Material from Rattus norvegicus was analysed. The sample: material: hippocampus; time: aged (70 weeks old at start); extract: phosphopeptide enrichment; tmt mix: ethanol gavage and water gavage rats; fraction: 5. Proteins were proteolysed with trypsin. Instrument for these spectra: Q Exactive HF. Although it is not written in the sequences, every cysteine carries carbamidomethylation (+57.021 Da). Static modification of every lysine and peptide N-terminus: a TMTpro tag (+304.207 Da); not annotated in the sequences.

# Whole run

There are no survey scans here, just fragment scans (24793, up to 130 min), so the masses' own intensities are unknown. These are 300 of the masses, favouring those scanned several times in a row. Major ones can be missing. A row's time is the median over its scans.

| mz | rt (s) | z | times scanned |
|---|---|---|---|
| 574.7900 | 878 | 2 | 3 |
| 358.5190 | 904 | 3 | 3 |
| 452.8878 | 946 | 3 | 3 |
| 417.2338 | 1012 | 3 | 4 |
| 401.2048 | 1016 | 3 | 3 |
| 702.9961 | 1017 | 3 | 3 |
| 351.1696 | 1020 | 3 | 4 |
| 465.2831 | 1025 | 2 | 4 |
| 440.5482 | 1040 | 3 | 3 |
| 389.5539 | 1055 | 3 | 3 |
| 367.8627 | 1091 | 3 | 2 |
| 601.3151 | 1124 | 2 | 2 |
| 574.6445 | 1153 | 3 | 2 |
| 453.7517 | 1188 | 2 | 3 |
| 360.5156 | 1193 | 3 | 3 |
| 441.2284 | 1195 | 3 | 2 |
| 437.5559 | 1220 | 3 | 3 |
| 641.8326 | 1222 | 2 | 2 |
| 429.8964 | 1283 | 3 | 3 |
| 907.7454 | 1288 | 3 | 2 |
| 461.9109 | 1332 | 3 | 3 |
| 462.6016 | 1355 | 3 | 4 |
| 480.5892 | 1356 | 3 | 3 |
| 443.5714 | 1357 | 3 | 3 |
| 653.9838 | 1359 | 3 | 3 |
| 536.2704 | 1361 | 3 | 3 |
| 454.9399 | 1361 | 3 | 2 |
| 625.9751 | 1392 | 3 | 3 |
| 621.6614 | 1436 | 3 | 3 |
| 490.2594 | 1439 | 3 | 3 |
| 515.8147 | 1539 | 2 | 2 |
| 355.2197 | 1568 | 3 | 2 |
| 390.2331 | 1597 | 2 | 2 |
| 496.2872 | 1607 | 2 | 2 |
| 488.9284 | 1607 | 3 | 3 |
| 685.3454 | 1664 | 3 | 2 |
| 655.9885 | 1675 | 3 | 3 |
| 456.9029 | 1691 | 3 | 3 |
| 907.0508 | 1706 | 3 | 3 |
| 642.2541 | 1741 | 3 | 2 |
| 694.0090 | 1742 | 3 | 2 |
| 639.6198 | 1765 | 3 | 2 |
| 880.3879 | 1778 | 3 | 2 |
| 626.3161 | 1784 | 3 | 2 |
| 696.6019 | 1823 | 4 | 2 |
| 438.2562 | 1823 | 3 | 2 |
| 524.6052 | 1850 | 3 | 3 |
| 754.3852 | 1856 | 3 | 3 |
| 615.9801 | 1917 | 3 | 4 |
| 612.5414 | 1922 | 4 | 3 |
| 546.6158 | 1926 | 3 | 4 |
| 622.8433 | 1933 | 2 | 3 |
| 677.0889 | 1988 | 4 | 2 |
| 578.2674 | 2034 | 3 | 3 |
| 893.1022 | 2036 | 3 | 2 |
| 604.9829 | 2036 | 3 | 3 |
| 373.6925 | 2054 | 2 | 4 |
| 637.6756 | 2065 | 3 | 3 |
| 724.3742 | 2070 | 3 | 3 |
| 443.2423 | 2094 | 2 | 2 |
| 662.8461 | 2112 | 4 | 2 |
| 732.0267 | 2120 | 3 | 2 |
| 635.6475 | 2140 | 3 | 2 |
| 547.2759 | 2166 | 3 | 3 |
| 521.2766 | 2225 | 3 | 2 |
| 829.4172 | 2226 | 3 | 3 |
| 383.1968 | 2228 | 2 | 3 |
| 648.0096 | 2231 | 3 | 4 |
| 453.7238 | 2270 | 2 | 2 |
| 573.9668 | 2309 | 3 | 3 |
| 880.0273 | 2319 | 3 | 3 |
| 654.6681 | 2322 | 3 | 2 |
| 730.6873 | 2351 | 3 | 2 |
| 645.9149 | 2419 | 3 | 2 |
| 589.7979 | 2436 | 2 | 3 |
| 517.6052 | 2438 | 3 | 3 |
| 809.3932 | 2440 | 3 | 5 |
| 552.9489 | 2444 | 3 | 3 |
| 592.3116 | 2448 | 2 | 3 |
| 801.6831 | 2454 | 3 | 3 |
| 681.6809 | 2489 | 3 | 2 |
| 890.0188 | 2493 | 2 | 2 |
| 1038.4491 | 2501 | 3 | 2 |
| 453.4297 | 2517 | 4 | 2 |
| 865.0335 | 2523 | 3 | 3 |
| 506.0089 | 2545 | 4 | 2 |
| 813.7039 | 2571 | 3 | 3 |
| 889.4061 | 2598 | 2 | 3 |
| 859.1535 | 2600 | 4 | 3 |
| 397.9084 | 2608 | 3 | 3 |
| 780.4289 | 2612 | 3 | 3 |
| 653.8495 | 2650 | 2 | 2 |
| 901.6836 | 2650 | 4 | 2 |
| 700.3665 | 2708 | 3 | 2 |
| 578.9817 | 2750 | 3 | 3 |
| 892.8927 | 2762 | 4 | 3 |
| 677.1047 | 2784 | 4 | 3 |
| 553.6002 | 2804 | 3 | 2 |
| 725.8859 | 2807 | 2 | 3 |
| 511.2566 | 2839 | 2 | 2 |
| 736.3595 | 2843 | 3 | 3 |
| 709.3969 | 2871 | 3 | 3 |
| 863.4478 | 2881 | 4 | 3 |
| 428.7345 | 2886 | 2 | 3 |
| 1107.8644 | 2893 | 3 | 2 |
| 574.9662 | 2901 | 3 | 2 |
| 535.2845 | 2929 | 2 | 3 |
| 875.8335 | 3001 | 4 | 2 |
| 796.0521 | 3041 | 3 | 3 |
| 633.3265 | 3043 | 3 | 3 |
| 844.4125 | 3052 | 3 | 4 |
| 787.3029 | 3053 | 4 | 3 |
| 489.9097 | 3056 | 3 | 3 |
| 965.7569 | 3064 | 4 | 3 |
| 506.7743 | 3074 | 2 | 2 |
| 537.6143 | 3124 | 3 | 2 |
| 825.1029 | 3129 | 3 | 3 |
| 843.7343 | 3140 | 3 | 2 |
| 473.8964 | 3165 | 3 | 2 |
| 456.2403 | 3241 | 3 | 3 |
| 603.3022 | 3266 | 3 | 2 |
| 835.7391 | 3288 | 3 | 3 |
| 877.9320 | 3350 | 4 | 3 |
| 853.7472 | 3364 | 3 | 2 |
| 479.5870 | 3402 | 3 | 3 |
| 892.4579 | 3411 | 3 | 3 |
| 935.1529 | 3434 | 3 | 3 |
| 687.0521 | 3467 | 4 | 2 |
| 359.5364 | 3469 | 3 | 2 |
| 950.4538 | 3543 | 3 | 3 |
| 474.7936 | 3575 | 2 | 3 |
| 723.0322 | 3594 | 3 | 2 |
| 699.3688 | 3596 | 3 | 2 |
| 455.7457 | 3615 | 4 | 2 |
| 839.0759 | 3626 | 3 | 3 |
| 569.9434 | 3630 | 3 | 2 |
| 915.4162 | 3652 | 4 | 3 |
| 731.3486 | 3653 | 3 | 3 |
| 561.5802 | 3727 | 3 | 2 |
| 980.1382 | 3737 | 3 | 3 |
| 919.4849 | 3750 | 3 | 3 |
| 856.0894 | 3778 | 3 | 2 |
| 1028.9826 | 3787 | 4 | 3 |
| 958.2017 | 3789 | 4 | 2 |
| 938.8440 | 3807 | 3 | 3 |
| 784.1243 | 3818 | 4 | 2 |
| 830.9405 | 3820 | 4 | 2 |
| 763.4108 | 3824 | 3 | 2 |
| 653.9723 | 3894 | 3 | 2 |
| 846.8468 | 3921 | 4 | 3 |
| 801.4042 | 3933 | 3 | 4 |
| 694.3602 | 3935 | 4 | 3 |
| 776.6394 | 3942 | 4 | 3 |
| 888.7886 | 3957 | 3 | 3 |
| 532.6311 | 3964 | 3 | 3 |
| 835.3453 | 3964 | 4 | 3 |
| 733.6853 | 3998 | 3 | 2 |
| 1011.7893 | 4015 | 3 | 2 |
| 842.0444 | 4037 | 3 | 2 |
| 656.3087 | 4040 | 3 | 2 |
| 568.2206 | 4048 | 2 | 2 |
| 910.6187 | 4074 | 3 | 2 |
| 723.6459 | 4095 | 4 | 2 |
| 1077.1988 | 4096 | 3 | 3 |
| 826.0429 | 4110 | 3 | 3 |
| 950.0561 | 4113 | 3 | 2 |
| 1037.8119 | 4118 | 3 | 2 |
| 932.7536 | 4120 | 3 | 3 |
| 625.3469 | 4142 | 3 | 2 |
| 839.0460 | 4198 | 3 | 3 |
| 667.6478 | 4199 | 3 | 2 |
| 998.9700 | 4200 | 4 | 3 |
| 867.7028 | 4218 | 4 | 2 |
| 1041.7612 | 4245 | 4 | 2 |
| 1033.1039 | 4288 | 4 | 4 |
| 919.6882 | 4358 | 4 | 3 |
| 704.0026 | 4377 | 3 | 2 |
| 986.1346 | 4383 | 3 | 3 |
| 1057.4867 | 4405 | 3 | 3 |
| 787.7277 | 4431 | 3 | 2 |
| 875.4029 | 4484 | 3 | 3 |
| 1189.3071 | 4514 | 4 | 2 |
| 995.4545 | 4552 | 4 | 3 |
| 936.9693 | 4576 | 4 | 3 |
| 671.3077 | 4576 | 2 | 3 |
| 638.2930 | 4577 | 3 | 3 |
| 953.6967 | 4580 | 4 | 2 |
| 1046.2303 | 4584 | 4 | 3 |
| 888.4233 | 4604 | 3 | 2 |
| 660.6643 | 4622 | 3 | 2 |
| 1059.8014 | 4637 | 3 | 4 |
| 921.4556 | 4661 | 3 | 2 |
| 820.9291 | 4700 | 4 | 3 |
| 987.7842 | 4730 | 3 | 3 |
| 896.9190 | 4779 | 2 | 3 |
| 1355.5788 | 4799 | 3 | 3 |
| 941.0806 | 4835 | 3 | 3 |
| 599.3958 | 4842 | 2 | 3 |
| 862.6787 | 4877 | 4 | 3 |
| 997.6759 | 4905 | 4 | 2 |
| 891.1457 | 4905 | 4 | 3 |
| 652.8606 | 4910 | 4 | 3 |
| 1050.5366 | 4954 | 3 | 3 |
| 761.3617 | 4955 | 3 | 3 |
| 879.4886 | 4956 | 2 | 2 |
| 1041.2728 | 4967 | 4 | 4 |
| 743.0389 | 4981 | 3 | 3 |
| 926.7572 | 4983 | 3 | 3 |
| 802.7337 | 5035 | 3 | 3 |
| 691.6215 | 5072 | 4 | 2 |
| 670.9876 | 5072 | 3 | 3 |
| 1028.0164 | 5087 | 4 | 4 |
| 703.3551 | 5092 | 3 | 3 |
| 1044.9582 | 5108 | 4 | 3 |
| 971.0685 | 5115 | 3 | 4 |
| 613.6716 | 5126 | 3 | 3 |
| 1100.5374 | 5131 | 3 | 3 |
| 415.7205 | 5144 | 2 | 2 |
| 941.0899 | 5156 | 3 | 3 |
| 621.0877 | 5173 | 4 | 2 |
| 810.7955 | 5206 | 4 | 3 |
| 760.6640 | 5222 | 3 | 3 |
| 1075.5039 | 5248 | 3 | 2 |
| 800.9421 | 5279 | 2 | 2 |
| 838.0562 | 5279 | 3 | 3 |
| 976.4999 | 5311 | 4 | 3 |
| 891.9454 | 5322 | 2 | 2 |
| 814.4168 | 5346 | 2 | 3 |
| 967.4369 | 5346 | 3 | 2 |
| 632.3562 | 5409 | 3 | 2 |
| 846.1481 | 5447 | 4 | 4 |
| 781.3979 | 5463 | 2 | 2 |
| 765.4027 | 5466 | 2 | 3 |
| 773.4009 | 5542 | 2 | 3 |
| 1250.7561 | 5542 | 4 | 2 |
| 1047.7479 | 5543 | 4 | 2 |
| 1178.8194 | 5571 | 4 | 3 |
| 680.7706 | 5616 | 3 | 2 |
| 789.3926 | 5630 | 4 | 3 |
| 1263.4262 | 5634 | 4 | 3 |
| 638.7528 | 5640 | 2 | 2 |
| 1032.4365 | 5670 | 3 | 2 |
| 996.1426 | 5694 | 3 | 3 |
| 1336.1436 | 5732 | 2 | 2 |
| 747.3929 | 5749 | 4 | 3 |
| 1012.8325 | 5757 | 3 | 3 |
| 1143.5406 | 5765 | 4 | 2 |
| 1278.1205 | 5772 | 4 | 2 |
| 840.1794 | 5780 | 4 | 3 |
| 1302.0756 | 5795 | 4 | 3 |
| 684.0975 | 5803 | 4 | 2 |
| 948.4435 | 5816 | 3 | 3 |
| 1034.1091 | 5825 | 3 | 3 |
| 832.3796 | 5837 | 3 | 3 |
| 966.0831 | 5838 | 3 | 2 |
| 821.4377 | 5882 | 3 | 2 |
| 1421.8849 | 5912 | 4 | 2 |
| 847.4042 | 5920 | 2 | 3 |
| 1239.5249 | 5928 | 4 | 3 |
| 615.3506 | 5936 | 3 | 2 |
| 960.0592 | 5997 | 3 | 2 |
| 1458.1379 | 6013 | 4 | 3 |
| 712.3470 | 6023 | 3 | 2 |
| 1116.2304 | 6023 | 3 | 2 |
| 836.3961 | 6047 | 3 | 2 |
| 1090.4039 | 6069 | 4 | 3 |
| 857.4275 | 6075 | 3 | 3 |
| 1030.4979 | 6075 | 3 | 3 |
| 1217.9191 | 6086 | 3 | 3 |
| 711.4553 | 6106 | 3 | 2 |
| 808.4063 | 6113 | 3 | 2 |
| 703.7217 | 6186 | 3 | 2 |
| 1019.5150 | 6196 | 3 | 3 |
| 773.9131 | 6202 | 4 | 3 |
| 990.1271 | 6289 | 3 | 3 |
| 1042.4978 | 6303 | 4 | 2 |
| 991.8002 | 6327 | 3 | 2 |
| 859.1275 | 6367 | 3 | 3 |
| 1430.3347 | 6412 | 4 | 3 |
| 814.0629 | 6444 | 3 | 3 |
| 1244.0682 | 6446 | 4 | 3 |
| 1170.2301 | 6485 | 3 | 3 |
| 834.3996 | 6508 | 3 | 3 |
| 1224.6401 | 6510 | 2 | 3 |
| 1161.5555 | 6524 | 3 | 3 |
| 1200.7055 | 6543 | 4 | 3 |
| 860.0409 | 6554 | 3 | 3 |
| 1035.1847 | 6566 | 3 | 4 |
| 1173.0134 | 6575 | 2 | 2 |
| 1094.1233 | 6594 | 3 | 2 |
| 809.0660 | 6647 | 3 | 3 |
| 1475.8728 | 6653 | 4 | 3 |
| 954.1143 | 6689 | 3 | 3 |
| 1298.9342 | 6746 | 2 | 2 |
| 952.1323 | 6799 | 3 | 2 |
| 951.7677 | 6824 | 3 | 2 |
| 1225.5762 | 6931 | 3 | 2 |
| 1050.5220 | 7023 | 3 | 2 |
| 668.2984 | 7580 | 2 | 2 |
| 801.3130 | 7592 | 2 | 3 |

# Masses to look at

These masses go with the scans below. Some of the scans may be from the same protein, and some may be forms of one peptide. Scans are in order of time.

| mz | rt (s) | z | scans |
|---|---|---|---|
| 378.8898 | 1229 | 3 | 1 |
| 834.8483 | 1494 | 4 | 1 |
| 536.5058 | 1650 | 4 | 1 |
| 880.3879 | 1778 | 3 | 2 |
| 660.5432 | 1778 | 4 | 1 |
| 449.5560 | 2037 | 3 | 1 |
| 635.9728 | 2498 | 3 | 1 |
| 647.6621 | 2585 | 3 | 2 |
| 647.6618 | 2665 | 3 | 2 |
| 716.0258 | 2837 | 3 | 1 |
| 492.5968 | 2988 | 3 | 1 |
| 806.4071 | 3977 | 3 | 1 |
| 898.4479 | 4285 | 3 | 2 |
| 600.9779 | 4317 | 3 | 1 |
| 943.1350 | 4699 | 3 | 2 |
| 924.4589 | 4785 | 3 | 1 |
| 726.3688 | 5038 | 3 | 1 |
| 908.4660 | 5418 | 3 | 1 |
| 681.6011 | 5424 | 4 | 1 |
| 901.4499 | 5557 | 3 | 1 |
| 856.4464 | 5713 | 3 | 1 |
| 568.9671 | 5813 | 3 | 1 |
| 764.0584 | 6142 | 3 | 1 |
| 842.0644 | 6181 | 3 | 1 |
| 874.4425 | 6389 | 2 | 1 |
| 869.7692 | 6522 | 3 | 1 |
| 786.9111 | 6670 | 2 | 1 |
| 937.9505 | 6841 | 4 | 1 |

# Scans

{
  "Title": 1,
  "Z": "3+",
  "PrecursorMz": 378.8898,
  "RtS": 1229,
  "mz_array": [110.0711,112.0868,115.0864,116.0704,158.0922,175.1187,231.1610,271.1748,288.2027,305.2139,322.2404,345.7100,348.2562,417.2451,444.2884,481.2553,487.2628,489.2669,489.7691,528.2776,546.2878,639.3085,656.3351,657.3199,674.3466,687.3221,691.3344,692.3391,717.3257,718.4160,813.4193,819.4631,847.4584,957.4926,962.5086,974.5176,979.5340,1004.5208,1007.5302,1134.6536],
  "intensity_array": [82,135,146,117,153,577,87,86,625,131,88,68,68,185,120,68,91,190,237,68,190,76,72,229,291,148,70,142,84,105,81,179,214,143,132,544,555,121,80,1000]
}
ID: RGAELER
P(correct): 50%
Alternative assignments: RGAEELR, probability 25%; none of these, probability 25%
The peaks leave doubt about the order of one residue pair.
From: Polycystin-1-like protein 3 (Pkd1l3, A0A0G2K4Q7), if the peptide is right
Fragment assignments (first sequence):
175.1187	y1
417.2451	y3
546.2878	y4
674.3466	y6
231.1610	b1^2
718.4160	b4
158.0922	y1-NH3
528.2776	y4-H2O
656.3351	y6-H2O
657.3199	y6-NH3
1134.6536	parent
112.0868	imm. R-NH3
305.2139	intact tag

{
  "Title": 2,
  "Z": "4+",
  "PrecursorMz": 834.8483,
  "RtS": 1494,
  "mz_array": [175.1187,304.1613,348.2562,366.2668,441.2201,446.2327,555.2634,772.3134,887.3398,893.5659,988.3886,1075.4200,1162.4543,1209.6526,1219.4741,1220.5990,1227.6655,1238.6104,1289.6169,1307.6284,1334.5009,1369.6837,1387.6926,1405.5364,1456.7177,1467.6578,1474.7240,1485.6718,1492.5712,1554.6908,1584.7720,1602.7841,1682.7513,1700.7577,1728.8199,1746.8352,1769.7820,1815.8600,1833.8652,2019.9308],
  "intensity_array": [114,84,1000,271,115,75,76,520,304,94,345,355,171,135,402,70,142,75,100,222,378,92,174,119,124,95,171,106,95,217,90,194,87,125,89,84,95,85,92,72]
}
ID: KS(+79.97)SCSSCSQSGSADGSSTN(+0.98)GCNHER
P(correct): 90%
From: Small G protein signaling modulator 1 (Sgsm1, A0A8I6A6E1)
Fragment assignments:
175.1187	y1
304.1613	y2
441.2201	y3
555.2634	y4
772.3134	y6
887.3398	y7
988.3886	y8
1075.4200	y9
1162.4543	y10
1219.4741	y11
1334.5009	y12
1405.5364	y13
1492.5712	y14
1238.6104	b5
1485.6718	b7
1700.7577	b9
893.5659	b3-H3PO4
1220.5990	b5-H2O
1227.6655	b6-H3PO4
1307.6284	b6-H2O
1387.6926	b7-H3PO4
1467.6578	b7-H2O
1474.7240	b8-H3PO4
1554.6908	b8-H2O
1602.7841	b9-H3PO4
1682.7513	b9-H2O
1769.7820	b10-H2O
1746.8352	b11-H3PO4
1833.8652	b12-H3PO4
2019.9308	b14-H3PO4

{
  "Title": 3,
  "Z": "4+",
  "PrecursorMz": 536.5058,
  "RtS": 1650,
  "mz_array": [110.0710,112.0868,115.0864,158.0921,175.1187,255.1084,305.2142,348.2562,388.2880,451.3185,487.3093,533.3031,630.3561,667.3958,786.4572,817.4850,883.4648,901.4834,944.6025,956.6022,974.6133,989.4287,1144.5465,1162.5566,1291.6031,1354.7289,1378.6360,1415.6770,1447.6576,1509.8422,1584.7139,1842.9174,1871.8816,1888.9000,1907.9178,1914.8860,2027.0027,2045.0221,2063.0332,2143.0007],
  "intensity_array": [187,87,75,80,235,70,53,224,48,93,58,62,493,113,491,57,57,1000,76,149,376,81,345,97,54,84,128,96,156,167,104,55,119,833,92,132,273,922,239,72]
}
ID: RHS(+79.97)SGSMDDRPSISAR
P(correct): 80%
Alternative assignments: RHSS(+79.97)GSMDDRPSISAR, probability 15%
Same sequence; the site is what is uncertain.
From: Small G protein signaling modulator 1 (Sgsm1, A0A8I6A6E1)
Fragment assignments (first sequence):
175.1187	y1
533.3031	y5
630.3561	y6
786.4572	y7
901.4834	y8
1291.6031	y12
1378.6360	y13
158.0921	y1-NH3
883.4648	y8-H2O
1447.6576	y14-H3PO4
1584.7139	y15-H3PO4
667.3958	b3-H3PO4
1144.5465	b8-H3PO4
1415.6770	b10-H3PO4
2143.0007	parent
110.0710	imm. H
112.0868	imm. R-NH3
305.2142	intact tag

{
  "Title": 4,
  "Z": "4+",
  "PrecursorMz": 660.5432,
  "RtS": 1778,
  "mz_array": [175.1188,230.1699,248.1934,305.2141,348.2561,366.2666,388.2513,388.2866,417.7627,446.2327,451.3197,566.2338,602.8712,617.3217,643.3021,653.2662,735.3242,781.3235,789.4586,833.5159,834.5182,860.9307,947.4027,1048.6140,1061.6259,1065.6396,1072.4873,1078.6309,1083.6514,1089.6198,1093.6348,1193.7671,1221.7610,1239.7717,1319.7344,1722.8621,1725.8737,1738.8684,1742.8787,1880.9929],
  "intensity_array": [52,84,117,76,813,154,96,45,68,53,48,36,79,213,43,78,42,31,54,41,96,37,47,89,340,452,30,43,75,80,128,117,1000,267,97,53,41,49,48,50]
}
ID: M(+15.99)LHRDSTISNESS(+79.97)QSCSSGR
P(correct): 15%
Alternative assignments: M(+15.99)LHRDSTISNES(+79.97)SQSCSSGR, probability 15%; M(+15.99)LHRDSTIS(+79.97)NESSQSCSSGR, probability 10%; M(+15.99)LHRDS(+79.97)TISNESSQSCSSGR, probability 10%; none of these, probability 50%
Same sequence; the site is what is uncertain.
From: Small G protein signaling modulator 1 (Sgsm1, A0A8I6A6E1), if the peptide is right
Fragment assignments (first sequence):
175.1188	y1
566.2338	y5
653.2662	y6
781.3235	y7
305.2141	intact tag

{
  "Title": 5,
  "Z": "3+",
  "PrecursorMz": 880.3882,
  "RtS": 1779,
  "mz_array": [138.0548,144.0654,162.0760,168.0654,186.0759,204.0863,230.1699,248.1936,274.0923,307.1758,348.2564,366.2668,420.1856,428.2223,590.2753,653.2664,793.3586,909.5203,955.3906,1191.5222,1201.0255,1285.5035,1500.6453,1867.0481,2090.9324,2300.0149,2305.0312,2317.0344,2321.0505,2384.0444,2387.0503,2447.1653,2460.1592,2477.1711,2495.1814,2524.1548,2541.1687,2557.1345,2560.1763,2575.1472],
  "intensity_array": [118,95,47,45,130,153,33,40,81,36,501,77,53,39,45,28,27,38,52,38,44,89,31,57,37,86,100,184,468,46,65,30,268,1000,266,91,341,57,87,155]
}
ID: M(+15.99)LHRDS(+79.97)TISNESSQSCSSGR
P(correct): 40%
Alternative assignments: M(+15.99)LHRDST(+79.97)ISNESSQSCSSGR, probability 15%; none of these, probability 45%
Same sequence; the site is what is uncertain.
From: Small G protein signaling modulator 1 (Sgsm1, A0A8I6A6E1), if the peptide is right
Fragment assignments (first sequence):
653.2664	y6
955.3906	y9
1285.5035	y12
909.5203	b5-CH4SO

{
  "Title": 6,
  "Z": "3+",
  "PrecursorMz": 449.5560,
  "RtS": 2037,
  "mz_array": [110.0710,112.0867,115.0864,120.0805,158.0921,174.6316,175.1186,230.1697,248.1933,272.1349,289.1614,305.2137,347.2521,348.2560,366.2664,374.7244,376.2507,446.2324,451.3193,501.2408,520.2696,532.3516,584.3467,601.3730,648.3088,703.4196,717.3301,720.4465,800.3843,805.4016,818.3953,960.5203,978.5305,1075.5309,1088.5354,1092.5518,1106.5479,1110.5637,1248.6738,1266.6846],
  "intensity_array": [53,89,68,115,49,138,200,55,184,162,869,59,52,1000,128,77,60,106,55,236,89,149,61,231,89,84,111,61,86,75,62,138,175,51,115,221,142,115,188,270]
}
ID: ARS(+79.97)FPDNR
P(correct): 99%
From: mitogen-activated protein kinase kinase kinase (Map3k3, A6HK01)
Fragment assignments:
175.1186	y1
289.1614	y2
501.2408	y4
648.3088	y5
376.2507	b1
532.3516	b2
158.0921	y1-NH3
272.1349	y2-NH3
717.3301	y6-H3PO4
601.3730	b3-H3PO4
374.7244	b4-H3PO4^2
960.5203	b6-H3PO4
348.2560	a1
112.0867	imm. R-NH3
120.0805	imm. F
305.2137	intact tag

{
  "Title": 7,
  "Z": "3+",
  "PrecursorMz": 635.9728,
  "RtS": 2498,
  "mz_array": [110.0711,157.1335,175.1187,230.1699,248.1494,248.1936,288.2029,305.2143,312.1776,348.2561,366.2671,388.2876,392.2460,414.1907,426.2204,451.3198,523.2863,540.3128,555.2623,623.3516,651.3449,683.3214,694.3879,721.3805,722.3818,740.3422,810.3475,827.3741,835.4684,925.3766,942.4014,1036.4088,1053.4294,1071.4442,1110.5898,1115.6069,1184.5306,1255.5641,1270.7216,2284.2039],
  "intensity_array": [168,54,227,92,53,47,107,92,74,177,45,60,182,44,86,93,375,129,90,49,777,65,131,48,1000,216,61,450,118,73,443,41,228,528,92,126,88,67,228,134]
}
ID: SMQAIEDSGQENHR
P(correct): 99%
From: Long-chain-fatty-acid--CoA ligase 6 (Acsl6, P33124)
Fragment assignments:
175.1187	y1
312.1776	y2
426.2204	y3
555.2623	y4
683.3214	y5
740.3422	y6
827.3741	y7
414.1907	y7^2
942.4014	y8
1071.4442	y9
1184.5306	y10
1255.5641	y11
392.2460	b1
523.2863	b2
651.3449	b3
722.3818	b4
835.4684	b5
810.3475	y7-NH3
925.3766	y8-NH3
1053.4294	y9-H2O
623.3516	a3
694.3879	a4
110.0711	imm. H
305.2143	intact tag

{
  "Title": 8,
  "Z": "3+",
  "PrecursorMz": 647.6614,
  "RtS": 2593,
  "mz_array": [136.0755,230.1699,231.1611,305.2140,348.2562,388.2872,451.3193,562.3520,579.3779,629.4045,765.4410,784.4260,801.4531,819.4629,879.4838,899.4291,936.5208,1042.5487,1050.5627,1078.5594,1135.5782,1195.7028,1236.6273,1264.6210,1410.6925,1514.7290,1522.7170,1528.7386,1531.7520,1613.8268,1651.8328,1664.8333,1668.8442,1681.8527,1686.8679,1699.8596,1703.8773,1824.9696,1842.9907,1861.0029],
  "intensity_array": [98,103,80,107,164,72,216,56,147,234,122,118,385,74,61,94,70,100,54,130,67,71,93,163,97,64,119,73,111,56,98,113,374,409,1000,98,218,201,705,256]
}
ID: RVS(+79.97)GDYNGEQK
P(correct): 99%
From: Inactive phospholipase C-like protein 1 (Plcl1, Q62688)
Fragment assignments:
451.3193	y1
579.3779	y2
765.4410	y4
879.4838	y5
1042.5487	y6
231.1611	b1^2
899.4291	b5
562.3520	y2-NH3
629.4045	b3-H3PO4
801.4531	b5-H3PO4
1078.5594	b7-H3PO4
1135.5782	b8-H3PO4
1264.6210	b9-H3PO4
136.0755	imm. Y
305.2140	intact tag

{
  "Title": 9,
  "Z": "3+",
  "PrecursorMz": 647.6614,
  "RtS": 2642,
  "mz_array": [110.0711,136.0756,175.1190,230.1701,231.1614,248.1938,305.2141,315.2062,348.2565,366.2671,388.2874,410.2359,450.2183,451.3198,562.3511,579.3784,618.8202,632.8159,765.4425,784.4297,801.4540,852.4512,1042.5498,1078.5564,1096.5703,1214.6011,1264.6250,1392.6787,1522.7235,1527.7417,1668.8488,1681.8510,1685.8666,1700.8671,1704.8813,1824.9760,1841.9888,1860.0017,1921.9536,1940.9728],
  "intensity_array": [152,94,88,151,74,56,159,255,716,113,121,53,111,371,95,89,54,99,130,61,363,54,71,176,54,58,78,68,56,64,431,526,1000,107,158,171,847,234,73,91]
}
Same precursor as scan 8. The peaks in common include scan 8's b1^2, y1, y2, y4 and y6.
ID: RVS(+79.97)GDYNGEQK
P(correct): 99%
From: Inactive phospholipase C-like protein 1 (Plcl1, Q62688)
Fragment assignments:
451.3198	y1
579.3784	y2
765.4425	y4
1042.5498	y6
1214.6011	y8
231.1614	b1^2
450.2183	b5^2
562.3511	y2-NH3
315.2062	b3-H3PO4^2
801.4540	b5-H3PO4
1078.5564	b7-H3PO4
1264.6250	b9-H3PO4
632.8159	b9-H3PO4^2
1392.6787	b10-H3PO4
1940.9728	parent
136.0756	imm. Y
305.2141	intact tag

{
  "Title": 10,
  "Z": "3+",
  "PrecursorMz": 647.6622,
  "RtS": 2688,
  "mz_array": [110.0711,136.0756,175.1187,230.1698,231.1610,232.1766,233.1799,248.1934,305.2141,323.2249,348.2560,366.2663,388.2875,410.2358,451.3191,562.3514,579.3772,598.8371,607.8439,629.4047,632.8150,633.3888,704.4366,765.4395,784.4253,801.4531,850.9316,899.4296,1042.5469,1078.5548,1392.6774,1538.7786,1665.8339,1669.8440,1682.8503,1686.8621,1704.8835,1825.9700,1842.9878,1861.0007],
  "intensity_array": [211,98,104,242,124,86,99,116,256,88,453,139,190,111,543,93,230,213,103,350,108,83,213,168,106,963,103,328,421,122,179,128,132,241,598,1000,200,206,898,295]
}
Same precursor as scan 8, but 2 min later. The peaks in common include scan 8's b1^2, b5, y1, y2, y4 and y6.
ID: RVS(+79.97)GDYNGEQK
P(correct): 99%
From: Inactive phospholipase C-like protein 1 (Plcl1, Q62688)
Fragment assignments:
451.3191	y1
579.3772	y2
765.4395	y4
1042.5469	y6
231.1610	b1^2
899.4296	b5
562.3514	y2-NH3
629.4047	b3-H3PO4
801.4531	b5-H3PO4
1078.5548	b7-H3PO4
632.8150	b9-H3PO4^2
1392.6774	b10-H3PO4
136.0756	imm. Y
305.2141	intact tag

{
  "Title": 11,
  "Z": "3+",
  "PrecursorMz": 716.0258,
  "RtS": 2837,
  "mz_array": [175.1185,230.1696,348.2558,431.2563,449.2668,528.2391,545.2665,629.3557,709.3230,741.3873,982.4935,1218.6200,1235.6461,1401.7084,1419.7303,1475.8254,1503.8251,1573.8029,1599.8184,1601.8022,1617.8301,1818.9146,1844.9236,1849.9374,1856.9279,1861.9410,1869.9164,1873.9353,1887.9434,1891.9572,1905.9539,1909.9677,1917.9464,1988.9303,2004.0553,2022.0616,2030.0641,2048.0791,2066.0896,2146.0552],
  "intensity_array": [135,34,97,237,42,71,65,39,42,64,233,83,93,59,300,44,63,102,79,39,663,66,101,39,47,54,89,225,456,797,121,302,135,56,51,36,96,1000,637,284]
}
ID: GSPT(+79.97)PSPRPGSPVPGSER
P(correct): 50%
Alternative assignments: GS(+79.97)PTPSPRPGSPVPGSER, probability 40%
Same sequence; the site is what is uncertain.
From: Growth arrest-specific 2 like 1 (Predicted), isoform CRA_b (Gas2l1, A6IKK5)
Fragment assignments (first sequence):
175.1185	y1
545.2665	y5
741.3873	y7
982.4935	y10
1235.6461	y12
1419.7303	y14
449.2668	b2
1601.8022	b13
528.2391	y5-NH3
1218.6200	y12-NH3
1401.7084	y14-H2O
1599.8184	y16-H3PO4
431.2563	b2-H2O
629.3557	b4-H3PO4
709.3230	b4-H2O
1503.8251	b13-H3PO4
1573.8029	a13
2146.0552	parent

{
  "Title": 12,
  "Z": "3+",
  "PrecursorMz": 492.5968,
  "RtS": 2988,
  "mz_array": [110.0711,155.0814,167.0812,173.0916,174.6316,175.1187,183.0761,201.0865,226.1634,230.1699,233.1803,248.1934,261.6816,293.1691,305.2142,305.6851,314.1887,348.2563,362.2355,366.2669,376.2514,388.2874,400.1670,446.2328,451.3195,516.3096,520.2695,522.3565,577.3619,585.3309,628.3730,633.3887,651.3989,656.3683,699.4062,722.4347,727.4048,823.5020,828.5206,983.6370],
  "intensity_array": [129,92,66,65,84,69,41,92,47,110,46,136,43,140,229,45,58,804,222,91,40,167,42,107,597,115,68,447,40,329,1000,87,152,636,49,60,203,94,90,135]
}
ID: GPGS(+79.97)AAEAK
P(correct): 99%
From: Inactive phospholipase C-like protein 1 (Plcl1, Q62688)
Fragment assignments:
451.3195	y1
226.1634	y1^2
522.3565	y2
261.6816	y2^2
651.3989	y3
722.4347	y4
362.2355	b1
516.3096	b3
633.3887	y3-H2O
585.3309	b4-H3PO4
656.3683	b5-H3PO4
727.4048	b6-H3PO4
155.0814	int. PG
173.0916	int. AE-CO
183.0761	int. AE-H2O
201.0865	int. AE
305.2142	intact tag

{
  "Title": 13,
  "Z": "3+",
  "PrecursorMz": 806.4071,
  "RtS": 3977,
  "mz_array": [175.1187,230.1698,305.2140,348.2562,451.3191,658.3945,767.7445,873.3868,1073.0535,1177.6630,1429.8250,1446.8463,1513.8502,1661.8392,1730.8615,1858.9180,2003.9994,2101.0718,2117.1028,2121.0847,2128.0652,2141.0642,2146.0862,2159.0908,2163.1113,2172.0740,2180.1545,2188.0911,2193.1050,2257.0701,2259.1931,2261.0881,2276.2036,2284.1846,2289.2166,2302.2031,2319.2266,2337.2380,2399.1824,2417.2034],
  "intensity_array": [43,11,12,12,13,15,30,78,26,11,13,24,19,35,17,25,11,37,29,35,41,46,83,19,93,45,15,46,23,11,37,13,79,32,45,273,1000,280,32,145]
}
ID: RQS(+79.97)FTSLALRPQSPCER
P(correct): 75%
Alternative assignments: RQSFTS(+79.97)LALRPQSPCER, probability 10%; RQSFT(+79.97)SLALRPQSPCER, probability 5%
Same sequence; the site is what is uncertain.
From: Isoform 3 of Ankyrin-3 (Ank3, O70511-3) (or a close relative)
Fragment assignments (first sequence):
175.1187	y1
873.3868	y7
1661.8392	y14
1730.8615	y15-H3PO4
1858.9180	y16-H3PO4
658.3945	b3-H3PO4
1177.6630	b8-H3PO4
1446.8463	b10-H3PO4
1073.0535	b16-H3PO4^2
2417.2034	parent
305.2140	intact tag

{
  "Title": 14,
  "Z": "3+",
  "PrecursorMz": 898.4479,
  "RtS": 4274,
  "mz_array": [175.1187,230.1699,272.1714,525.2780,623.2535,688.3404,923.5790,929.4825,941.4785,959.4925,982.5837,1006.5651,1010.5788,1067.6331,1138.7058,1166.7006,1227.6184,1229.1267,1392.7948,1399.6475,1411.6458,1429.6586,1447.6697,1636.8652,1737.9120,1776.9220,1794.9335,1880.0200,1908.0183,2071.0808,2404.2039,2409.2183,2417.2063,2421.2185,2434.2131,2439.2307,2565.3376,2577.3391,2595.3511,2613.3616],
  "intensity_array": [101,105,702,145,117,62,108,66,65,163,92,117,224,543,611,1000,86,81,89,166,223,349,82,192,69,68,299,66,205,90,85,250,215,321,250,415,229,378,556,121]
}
ID: KGESGVPEEDTGLYPSS(+79.97)PR
P(correct): 90%
Alternative assignments: KGESGVPEEDTGLYPS(+79.97)SPR, probability 5%
Same sequence; the site is what is uncertain.
From: LysM and putative peptidoglycan-binding domain-containing protein 1 (Lysmd1, Q5HZA4)
Fragment assignments (first sequence):
175.1187	y1
272.1714	y2
623.2535	y5
923.5790	b3
1067.6331	b5
1166.7006	b6
1392.7948	b8
1636.8652	b10
1737.9120	b11
1794.9335	b12
1908.0183	b13
2071.0808	b14
525.2780	y5-H3PO4
688.3404	y6-H3PO4
959.4925	y9-H3PO4
1429.6586	y13-H3PO4
1776.9220	b12-H2O
2421.2185	b18-H3PO4
1138.7058	a6
1880.0200	a13

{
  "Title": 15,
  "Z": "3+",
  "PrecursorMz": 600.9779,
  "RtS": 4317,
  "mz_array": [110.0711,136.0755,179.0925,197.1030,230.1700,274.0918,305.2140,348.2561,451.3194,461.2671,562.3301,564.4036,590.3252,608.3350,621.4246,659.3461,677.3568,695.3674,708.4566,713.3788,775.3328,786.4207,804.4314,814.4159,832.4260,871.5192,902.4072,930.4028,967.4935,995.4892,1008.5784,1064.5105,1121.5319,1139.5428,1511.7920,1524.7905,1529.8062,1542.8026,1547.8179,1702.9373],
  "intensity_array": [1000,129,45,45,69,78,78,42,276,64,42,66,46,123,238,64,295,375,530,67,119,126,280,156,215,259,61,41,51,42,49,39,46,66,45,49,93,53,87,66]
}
ID: S(+79.97)SFSHYSGLK
P(correct): 55%
Alternative assignments: SS(+79.97)FSHYSGLK, probability 45%
Same sequence; the site is what is uncertain.
From: SERPINE1 mRNA-binding protein 1 (Serbp1, Q6AXS5)
Fragment assignments (first sequence):
451.3194	y1
564.4036	y2
621.4246	y3
708.4566	y4
871.5192	y5
1008.5784	y6
930.4028	b5
461.2671	b2-H3PO4
608.3350	b3-H3PO4
695.3674	b4-H3PO4
775.3328	b4-H2O
832.4260	b5-H3PO4
995.4892	b6-H3PO4
1139.5428	b8-H3PO4
902.4072	a5
110.0711	imm. H
136.0755	imm. Y
305.2140	intact tag

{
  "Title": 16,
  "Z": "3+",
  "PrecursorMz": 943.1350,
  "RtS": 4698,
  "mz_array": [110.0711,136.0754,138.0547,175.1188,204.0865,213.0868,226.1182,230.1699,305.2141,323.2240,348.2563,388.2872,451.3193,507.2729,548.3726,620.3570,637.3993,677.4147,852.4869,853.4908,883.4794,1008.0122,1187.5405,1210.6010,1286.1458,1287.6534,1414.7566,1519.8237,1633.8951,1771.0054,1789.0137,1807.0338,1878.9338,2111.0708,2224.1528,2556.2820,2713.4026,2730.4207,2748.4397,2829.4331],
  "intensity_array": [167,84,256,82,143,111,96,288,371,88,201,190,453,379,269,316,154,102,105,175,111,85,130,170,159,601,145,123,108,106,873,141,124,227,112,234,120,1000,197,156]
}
ID: SDLPGS(+79.97)EKDNEDGSAWK
P(correct): 90%
From: Na(+)/H(+) exchange regulatory cofactor NHE-RF2 (Nherf2, Q920G2)
Fragment assignments:
451.3193	y1
637.3993	y2
852.4869	y5
1210.6010	y8
507.2729	b2
620.3570	b3
1519.8237	b9-H3PO4
305.2141	intact tag

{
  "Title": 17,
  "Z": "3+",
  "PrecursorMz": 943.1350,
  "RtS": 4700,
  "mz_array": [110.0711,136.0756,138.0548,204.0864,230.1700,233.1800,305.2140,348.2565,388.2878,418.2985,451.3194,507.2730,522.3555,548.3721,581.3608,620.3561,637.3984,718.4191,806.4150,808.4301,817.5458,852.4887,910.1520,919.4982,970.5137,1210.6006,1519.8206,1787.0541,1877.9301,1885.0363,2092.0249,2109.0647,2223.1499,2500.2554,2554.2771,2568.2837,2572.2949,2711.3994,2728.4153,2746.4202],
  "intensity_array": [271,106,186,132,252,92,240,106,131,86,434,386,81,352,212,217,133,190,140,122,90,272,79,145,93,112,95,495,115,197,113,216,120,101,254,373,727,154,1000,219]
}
Same precursor as scan 16 and at about the same time. Recurring here: scan 16's b2, b3, y1, y2, y5 and y8.
ID: SDLPGS(+79.97)EKDNEDGSAWK
P(correct): 90%
From: Na(+)/H(+) exchange regulatory cofactor NHE-RF2 (Nherf2, Q920G2)
Fragment assignments:
451.3194	y1
637.3984	y2
852.4887	y5
1210.6006	y8
507.2730	b2
620.3561	b3
2223.1499	y15-H3PO4
1519.8206	b9-H3PO4
1877.9301	b12-H3PO4
305.2140	intact tag

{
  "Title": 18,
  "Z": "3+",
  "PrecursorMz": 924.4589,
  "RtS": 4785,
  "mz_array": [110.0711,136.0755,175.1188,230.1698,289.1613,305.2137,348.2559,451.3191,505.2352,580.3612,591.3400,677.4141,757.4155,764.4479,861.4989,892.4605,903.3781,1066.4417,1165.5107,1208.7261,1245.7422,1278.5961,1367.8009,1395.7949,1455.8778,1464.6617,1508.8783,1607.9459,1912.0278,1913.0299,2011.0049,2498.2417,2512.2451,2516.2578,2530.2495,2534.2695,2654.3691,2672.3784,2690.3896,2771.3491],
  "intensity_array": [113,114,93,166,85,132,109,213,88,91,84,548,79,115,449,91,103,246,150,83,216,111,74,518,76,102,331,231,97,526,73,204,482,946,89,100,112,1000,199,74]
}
ID: LKTEEGEIVYS(+79.97)AEESENR
P(correct): 75%
Alternative assignments: LKTEEGEIVYSAEES(+79.97)ENR, probability 10%
Same sequence; the site is what is uncertain.
From: Heterogeneous nuclear ribonucleoprotein L-like (Hnrnpll, A0ABK0M262)
Fragment assignments (first sequence):
175.1188	y1
289.1613	y2
505.2352	y4
1395.7949	b7
1508.8783	b8
1607.9459	b9
903.3781	y8-H3PO4
1066.4417	y9-H3PO4
1165.5107	y10-H3PO4
1278.5961	y11-H3PO4
1464.6617	y13-H3PO4
1367.8009	a7
2771.3491	parent
136.0755	imm. Y
305.2137	intact tag

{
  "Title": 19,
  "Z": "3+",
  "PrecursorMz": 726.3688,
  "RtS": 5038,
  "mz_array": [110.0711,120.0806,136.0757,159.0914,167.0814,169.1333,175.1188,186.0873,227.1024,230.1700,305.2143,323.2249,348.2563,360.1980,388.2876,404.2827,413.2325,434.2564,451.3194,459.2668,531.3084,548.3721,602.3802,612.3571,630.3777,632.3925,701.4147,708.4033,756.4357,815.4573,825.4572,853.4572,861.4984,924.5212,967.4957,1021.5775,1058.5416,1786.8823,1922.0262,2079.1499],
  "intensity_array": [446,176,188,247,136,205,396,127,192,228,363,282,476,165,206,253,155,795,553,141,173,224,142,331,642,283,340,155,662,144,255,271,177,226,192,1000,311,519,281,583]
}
ID: EPVANQDPVS(+79.97)PSLVQGR
P(correct): 99%
From: Muscarinic acetylcholine receptor M2 (Chrm2, P10980)
Fragment assignments:
175.1188	y1
360.1980	y3
459.2668	y4
756.4357	y7
434.2564	b1
531.3084	b2
630.3777	b3
701.4147	b4
815.4573	b5
1058.5416	b7
825.4572	y8-H3PO4
413.2325	y8-H3PO4^2
924.5212	y9-H3PO4
1021.5775	y10-H3PO4
602.3802	a3
186.0873	int. AN
305.2143	intact tag

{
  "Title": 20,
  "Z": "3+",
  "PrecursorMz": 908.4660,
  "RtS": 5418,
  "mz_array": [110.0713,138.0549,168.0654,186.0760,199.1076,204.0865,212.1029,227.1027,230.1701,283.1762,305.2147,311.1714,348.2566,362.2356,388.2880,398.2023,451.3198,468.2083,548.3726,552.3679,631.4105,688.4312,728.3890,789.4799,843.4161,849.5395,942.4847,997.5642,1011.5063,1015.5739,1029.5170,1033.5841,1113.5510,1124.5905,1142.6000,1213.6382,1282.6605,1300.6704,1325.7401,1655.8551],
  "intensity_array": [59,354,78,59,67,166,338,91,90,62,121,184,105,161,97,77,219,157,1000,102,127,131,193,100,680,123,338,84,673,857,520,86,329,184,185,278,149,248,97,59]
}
ID: GPPGDDVSIASPNVPETGT(+79.97)PK
P(correct): 99%
From: HBS1-like protein (Hbs1l, Q6AXM7)
Fragment assignments:
451.3198	y1
548.3726	y2
1113.5510	y7
362.2356	b1
728.3890	b5
843.4161	b6
942.4847	b7
1029.5170	b8
1142.6000	b9
1213.6382	b10
1300.6704	b11
631.4105	y3-H3PO4
688.4312	y4-H3PO4
789.4799	y5-H3PO4
1015.5739	y7-H3PO4
1325.7401	y10-H3PO4
1011.5063	b8-H2O
1124.5905	b9-H2O
1282.6605	b11-H2O
199.1076	int. PE-CO
212.1029	int. PN
227.1027	int. PE
311.1714	int. PNV
398.2023	int. SPNV
305.2147	intact tag

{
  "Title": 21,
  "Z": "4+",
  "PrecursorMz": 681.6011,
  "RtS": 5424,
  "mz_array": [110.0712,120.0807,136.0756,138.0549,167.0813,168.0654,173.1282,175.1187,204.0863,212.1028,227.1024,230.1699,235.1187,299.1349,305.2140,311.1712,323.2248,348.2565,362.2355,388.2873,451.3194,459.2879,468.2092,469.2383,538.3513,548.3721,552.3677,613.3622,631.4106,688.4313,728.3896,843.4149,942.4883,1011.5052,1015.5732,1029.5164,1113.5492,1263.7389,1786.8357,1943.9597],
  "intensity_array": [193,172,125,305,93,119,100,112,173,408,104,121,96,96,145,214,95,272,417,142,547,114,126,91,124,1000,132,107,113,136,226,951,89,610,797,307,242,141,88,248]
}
Same neutral mass as scan 20, at another charge and at about the same time. Recurring here: that scan's b1, b5, b6, b7, b8, y1, y2 and y7.
ID: GPPGDDVSIASPNVPETGT(+79.97)PK
P(correct): 98%
From: HBS1-like protein (Hbs1l, Q6AXM7)
Fragment assignments:
451.3194	y1
548.3721	y2
1113.5492	y7
362.2355	b1
459.2879	b2
613.3622	b4
728.3896	b5
843.4149	b6
942.4883	b7
1029.5164	b8
631.4106	y3-H3PO4
688.4313	y4-H3PO4
1015.5732	y7-H3PO4
1011.5052	b8-H2O
212.1028	int. PN
227.1024	int. PE
299.1349	int. SPN
311.1712	int. PNV
305.2140	intact tag

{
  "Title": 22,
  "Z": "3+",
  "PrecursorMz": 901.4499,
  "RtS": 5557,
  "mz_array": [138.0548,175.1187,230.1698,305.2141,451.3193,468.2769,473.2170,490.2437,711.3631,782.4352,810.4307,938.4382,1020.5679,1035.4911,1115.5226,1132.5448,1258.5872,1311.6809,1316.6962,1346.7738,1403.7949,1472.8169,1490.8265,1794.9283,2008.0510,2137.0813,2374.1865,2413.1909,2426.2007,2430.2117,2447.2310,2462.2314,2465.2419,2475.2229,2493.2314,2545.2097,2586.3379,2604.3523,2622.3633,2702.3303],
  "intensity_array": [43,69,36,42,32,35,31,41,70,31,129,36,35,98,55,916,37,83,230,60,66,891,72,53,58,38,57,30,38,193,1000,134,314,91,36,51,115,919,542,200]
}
ID: YENVPLIGRGS(+79.97)PPPTYSPSMR
P(correct): 99%
From: Protein tweety homolog (Ttyh2, D4A4P8)
Fragment assignments:
175.1187	y1
490.2437	y4
938.4382	y8
1035.4911	y9
1132.5448	y10
468.2769	b1
711.3631	b3
810.4307	b4
1020.5679	b6
1346.7738	b9
1403.7949	b10
473.2170	y4-NH3
1115.5226	y10-NH3
1258.5872	y12-H3PO4
1794.9283	y17-H3PO4
2008.0510	y19-H3PO4
2137.0813	y20-H3PO4
1472.8169	b11-H3PO4
782.4352	a4
2702.3303	parent
305.2141	intact tag

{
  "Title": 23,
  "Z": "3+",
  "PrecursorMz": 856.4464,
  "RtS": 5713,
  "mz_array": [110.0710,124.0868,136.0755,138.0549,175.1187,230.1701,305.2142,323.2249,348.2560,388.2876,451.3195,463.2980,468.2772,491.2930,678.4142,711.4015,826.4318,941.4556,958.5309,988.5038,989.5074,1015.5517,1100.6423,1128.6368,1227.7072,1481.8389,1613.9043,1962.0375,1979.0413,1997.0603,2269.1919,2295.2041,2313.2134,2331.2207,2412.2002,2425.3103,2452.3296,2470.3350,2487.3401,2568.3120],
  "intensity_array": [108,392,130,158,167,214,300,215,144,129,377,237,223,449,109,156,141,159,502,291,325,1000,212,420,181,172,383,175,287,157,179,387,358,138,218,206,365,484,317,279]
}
ID: WPFSGKTS(+79.97)PSSSPASLSR
P(correct): 35%
Alternative assignments: WPFS(+79.97)GKTSPSSSPASLSR, probability 20%; none of these, probability 45%
Same sequence; the site is what is uncertain.
From: Choline-phosphate cytidylyltransferase A (Pcyt1a, P19836), if the peptide is right
Fragment assignments (first sequence):
175.1187	y1
988.5038	y10
491.2930	b1
1979.0413	y17-H3PO4
1481.8389	b8-H3PO4
2295.2041	b17-H3PO4
463.2980	a1
305.2142	intact tag
989.5074	y10 isotope

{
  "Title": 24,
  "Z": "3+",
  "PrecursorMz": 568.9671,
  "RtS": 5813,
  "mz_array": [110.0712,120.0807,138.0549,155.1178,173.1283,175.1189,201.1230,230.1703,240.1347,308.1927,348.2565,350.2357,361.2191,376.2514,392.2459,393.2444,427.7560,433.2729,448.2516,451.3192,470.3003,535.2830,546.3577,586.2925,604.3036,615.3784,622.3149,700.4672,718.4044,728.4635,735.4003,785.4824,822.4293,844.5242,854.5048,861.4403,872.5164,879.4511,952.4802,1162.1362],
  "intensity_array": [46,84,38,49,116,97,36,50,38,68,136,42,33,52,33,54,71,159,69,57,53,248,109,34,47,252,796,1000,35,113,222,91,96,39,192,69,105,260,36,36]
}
ID: AGLS(+79.97)LGSISSSSVR
P(correct): 99%
From: Sorbin and SH3 domain containing 1 (Sorbs1, A0ABK0LDC1)
Fragment assignments:
175.1189	y1
361.2191	y3
448.2516	y4
535.2830	y5
622.3149	y6
735.4003	y7
822.4293	y8
879.4511	y9
376.2514	b1
433.2729	b2
546.3577	b3
604.3036	y6-H2O
861.4403	y9-H2O
615.3784	b4-H3PO4
728.4635	b5-H3PO4
785.4824	b6-H3PO4
872.5164	b7-H3PO4
952.4802	b7-H2O
348.2565	a1
173.1283	int. SI-CO
201.1230	int. SI

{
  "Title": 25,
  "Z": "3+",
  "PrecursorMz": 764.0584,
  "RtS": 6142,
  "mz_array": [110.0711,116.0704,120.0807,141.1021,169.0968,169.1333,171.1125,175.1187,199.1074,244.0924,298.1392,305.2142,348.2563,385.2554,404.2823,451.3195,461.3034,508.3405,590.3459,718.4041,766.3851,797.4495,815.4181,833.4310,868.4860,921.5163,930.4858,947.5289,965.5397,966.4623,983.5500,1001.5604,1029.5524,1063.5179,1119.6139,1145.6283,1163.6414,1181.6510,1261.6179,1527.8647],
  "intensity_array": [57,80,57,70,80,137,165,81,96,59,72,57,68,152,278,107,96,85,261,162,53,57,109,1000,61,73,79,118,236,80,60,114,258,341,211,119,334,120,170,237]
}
ID: VGEQDPVPTPAELTS(+79.97)PIR
P(correct): 90%
Alternative assignments: VGEQDPVPTPAELT(+79.97)SPIR, probability 5%
Same sequence; the site is what is uncertain.
From: Sorbin and SH3 domain containing 1 (Sorbs1, A0ABK0LDC1)
Fragment assignments (first sequence):
175.1187	y1
385.2554	y3
766.3851	y6
966.4623	y8
1063.5179	y9
1261.6179	y11
404.2823	b1
461.3034	b2
590.3459	b3
718.4041	b4
833.4310	b5
930.4858	b6
1029.5524	b7
797.4495	y7-H3PO4
868.4860	y8-H3PO4
965.5397	y9-H3PO4
1163.6414	y11-H3PO4
815.4181	b5-H2O
1001.5604	a7
141.1021	int. PA-CO
169.0968	int. PA
171.1125	int. PT-CO
199.1074	int. PT
244.0924	int. QD
298.1392	int. PAE
305.2142	intact tag

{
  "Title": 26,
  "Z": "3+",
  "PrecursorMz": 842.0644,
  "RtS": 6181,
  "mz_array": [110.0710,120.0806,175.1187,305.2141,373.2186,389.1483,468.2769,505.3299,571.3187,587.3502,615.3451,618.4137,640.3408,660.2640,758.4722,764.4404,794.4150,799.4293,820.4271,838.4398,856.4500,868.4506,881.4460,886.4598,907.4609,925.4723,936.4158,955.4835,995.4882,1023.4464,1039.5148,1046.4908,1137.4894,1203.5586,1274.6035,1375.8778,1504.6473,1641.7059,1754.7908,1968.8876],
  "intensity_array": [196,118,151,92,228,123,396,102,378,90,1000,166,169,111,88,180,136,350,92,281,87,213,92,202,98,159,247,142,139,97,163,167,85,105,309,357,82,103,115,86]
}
ID: YFPSSCLDLNSPTS(+79.97)PTPTR
P(correct): 98%
From: Cyclin-dependent kinase-like 5 (Cdkl5, A0ABK0LP10)
Fragment assignments:
175.1187	y1
373.2186	y3
571.3187	y5
936.4158	y8
1023.4464	y9
1137.4894	y10
468.2769	b1
615.3451	b2
799.4293	b4
886.4598	b5
1046.4908	b6
1274.6035	b8
640.3408	y6-H3PO4
838.4398	y8-H3PO4
925.4723	y9-H3PO4
1039.5148	y10-H3PO4
868.4506	b5-H2O
587.3502	a2
389.1483	int. CLD
660.2640	int. PSSCLD
120.0806	imm. F
305.2141	intact tag

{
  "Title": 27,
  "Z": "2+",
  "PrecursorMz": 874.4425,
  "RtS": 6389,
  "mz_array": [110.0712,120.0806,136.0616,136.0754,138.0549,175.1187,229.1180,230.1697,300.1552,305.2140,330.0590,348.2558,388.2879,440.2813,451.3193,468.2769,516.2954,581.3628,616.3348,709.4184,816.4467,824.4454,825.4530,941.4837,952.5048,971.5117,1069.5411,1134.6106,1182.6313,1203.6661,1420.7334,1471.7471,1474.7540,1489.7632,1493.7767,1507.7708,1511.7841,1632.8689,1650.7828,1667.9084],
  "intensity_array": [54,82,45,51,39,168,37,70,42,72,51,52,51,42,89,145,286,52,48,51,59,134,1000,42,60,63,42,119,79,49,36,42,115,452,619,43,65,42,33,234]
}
ID: YLQDQLS(+79.97)PLMR
P(correct): 99%
From: TNFAIP3-interacting protein 1 (Tnip1, A6HEJ9)
Fragment assignments:
175.1187	y1
516.2954	y4
468.2769	b1
581.3628	b2
709.4184	b3
824.4454	b4
952.5048	b5
941.4837	y8-H3PO4
1069.5411	y9-H3PO4
1182.6313	y10-H3PO4
1134.6106	b7-H3PO4
440.2813	a1
825.4530	parent-H3PO4^2
136.0754	imm. Y
305.2140	intact tag

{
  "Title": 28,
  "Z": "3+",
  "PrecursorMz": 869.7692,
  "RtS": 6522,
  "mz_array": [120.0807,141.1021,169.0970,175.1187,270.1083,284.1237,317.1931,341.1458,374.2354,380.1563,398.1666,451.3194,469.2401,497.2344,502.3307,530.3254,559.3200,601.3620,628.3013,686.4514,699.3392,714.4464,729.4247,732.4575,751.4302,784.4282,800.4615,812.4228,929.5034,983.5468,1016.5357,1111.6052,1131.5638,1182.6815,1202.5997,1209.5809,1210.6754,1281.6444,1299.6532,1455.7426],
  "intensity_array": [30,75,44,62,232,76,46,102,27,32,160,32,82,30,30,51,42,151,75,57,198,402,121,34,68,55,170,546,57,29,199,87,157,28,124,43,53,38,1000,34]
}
ID: S(+79.97)GVALPGN(+0.98)AGVPADSEAGLLEAAR
P(correct): 90%
From: Inactive phospholipase C-like protein 1 (Plcl1, Q62688)
Fragment assignments:
175.1187	y1
317.1931	y3
559.3200	y5
729.4247	y7
800.4615	y8
929.5034	y9
1016.5357	y10
1131.5638	y11
1202.5997	y12
1299.6532	y13
1455.7426	y15
628.3013	b3
699.3392	b4
812.4228	b5
1209.5809	b10
1281.6444	y13-H2O
530.3254	b3-H3PO4
601.3620	b4-H3PO4
714.4464	b5-H3PO4
983.5468	b8-H3PO4
1111.6052	b10-H3PO4
1210.6754	b11-H3PO4
784.4282	a5
141.1021	int. PA-CO
169.0970	int. PA
270.1083	int. PGN(+0.98)
284.1237	int. PAD
341.1458	int. PGN(+0.98)A
398.1666	int. PGN(+0.98)AG
497.2344	int. PGN(+0.98)AGV

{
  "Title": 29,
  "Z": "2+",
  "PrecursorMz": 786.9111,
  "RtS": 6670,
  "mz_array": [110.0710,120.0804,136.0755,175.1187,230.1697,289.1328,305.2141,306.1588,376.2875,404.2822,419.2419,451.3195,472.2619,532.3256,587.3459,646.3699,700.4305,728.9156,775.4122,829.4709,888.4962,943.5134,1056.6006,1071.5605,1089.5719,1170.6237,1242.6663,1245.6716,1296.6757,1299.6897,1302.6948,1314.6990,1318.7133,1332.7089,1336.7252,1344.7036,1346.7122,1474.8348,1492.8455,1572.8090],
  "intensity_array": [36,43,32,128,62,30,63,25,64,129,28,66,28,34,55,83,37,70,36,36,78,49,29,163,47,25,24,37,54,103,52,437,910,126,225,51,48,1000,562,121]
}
ID: VGGS(+79.97)IENLLMR
P(correct): 99%
From: Sorbin and SH3 domain containing 1 (Sorbs1, A0ABK0LDC1)
Fragment assignments:
175.1187	y1
306.1588	y2
419.2419	y3
532.3256	y4
646.3699	y5
775.4122	y6
888.4962	y7
404.2822	b1
289.1328	y2-NH3
1071.5605	y10-H3PO4
587.3459	b4-H3PO4
700.4305	b5-H3PO4
829.4709	b6-H3PO4
943.5134	b7-H3PO4
1056.6006	b8-H3PO4
376.2875	a1
1572.8090	parent
305.2141	intact tag

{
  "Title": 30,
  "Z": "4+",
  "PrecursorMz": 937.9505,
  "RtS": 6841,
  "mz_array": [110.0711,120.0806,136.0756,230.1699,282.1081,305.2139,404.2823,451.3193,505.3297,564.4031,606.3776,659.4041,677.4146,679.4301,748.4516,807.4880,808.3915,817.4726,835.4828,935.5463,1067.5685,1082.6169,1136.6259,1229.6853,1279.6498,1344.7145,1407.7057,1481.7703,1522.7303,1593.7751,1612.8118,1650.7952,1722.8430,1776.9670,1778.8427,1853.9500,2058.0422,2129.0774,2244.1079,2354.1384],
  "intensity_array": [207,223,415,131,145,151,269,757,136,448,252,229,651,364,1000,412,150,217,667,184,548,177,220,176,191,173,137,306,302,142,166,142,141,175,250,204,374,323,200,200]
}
ID: VTTAASYS(+79.97)PDQDAGFLQMHDFFQQDLK
P(correct): 99%
From: Voltage-dependent calcium channel gamma-4 subunit (Cacng4, Q8VHW9)
Fragment assignments:
451.3193	y1
564.4031	y2
679.4301	y3
807.4880	y4
935.5463	y5
1082.6169	y6
1229.6853	y7
1344.7145	y8
1481.7703	y9
1612.8118	y10
1853.9500	y12
2058.0422	y14
2129.0774	y15
2244.1079	y16
404.2823	b1
505.3297	b2
606.3776	b3
677.4146	b4
748.4516	b5
835.4828	b6
1722.8430	y11-H2O
2354.1384	y17-H2O
659.4041	b4-H2O
817.4726	b6-H2O
1067.5685	b8-H3PO4
1279.6498	b10-H3PO4
1407.7057	b11-H3PO4
1522.7303	b12-H3PO4
1593.7751	b13-H3PO4
1650.7952	b14-H3PO4
110.0711	imm. H
120.0806	imm. F
136.0756	imm. Y
305.2139	intact tag

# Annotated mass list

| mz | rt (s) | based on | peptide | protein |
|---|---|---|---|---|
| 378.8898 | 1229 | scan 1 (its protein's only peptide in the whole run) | RGAELER (uncertain) | Pkd1l3, if the peptide is right (rests on one peptide) |
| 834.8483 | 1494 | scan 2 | KS(+79.97)SCSSCSQSGSADGSSTN(+0.98)GCNHER | Sgsm1 |
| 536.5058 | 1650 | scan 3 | RHS(+79.97)SGSMDDRPSISAR (site uncertain) | Sgsm1 |
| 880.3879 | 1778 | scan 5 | M(+15.99)LHRDS(+79.97)TISNESSQSCSSGR (only a guess) | Sgsm1, if the peptide is right |
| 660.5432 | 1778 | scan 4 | M(+15.99)LHRDSTISNESS(+79.97)QSCSSGR (only a guess) | Sgsm1, if the peptide is right |
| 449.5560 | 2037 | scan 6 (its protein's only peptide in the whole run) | ARS(+79.97)FPDNR | Map3k3 (rests on one peptide) |
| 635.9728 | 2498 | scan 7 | SMQAIEDSGQENHR | Acsl6 |
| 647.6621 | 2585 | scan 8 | RVS(+79.97)GDYNGEQK | Plcl1 |
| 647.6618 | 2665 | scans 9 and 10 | RVS(+79.97)GDYNGEQK | Plcl1 |
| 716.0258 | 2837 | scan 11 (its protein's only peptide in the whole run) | GSPT(+79.97)PSPRPGSPVPGSER (site uncertain) | Gas2l1 (rests on one peptide) |
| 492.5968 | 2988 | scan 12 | GPGS(+79.97)AAEAK | Plcl1 |
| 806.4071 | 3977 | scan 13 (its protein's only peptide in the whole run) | RQS(+79.97)FTSLALRPQSPCER (site uncertain) | Ank3 (or a close relative) (rests on one peptide) |
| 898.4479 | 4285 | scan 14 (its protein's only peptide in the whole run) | KGESGVPEEDTGLYPSS(+79.97)PR (site uncertain) | Lysmd1 (rests on one peptide) |
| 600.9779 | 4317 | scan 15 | S(+79.97)SFSHYSGLK (site uncertain) | Serbp1 |
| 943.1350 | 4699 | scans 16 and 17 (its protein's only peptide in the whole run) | SDLPGS(+79.97)EKDNEDGSAWK | Nherf2 (rests on one peptide) |
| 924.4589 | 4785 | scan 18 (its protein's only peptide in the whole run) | LKTEEGEIVYS(+79.97)AEESENR (site uncertain) | Hnrnpll (rests on one peptide) |
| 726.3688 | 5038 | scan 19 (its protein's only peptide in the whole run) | EPVANQDPVS(+79.97)PSLVQGR | Chrm2 (rests on one peptide) |
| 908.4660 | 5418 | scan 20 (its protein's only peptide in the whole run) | GPPGDDVSIASPNVPETGT(+79.97)PK | Hbs1l (rests on one peptide) |
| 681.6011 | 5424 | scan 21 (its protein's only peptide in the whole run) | GPPGDDVSIASPNVPETGT(+79.97)PK | Hbs1l (rests on one peptide) |
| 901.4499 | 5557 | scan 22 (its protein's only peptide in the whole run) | YENVPLIGRGS(+79.97)PPPTYSPSMR | Ttyh2 (rests on one peptide) |
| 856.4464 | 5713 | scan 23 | WPFSGKTS(+79.97)PSSSPASLSR (only a guess) | Pcyt1a, if the peptide is right |
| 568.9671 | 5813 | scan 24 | AGLS(+79.97)LGSISSSSVR | Sorbs1 |
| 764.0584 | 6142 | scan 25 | VGEQDPVPTPAELTS(+79.97)PIR (site uncertain) | Sorbs1 |
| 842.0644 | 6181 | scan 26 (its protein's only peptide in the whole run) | YFPSSCLDLNSPTS(+79.97)PTPTR | Cdkl5 (rests on one peptide) |
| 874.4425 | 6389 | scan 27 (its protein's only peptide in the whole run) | YLQDQLS(+79.97)PLMR | Tnip1 (rests on one peptide) |
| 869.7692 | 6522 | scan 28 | S(+79.97)GVALPGN(+0.98)AGVPADSEAGLLEAAR | Plcl1 |
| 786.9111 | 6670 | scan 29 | VGGS(+79.97)IENLLMR | Sorbs1 |
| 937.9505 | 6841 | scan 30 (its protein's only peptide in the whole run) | VTTAASYS(+79.97)PDQDAGFLQMHDFFQQDLK | Cacng4 (rests on one peptide) |

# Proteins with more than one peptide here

- Scans 2 and 3: 2 peptides of Small G protein signaling modulator 1 (Sgsm1, A0A8I6A6E1). These scans cover residues 227-242 and 508-532 of its 1148 residues. Scans 4 and 5 may belong here too.
- Scans 8, 9, 10, 12 and 28: 3 peptides of Inactive phospholipase C-like protein 1 (Plcl1, Q62688). These scans cover residues 48-71, 568-578 and 1068-1076 of its 1096 residues.
- Scans 24, 25 and 29: 3 peptides of Sorbin and SH3 domain containing 1 (Sorbs1, A0ABK0LDC1). These scans cover residues 211-228, 635-645 and 694-707 of its 1623 residues.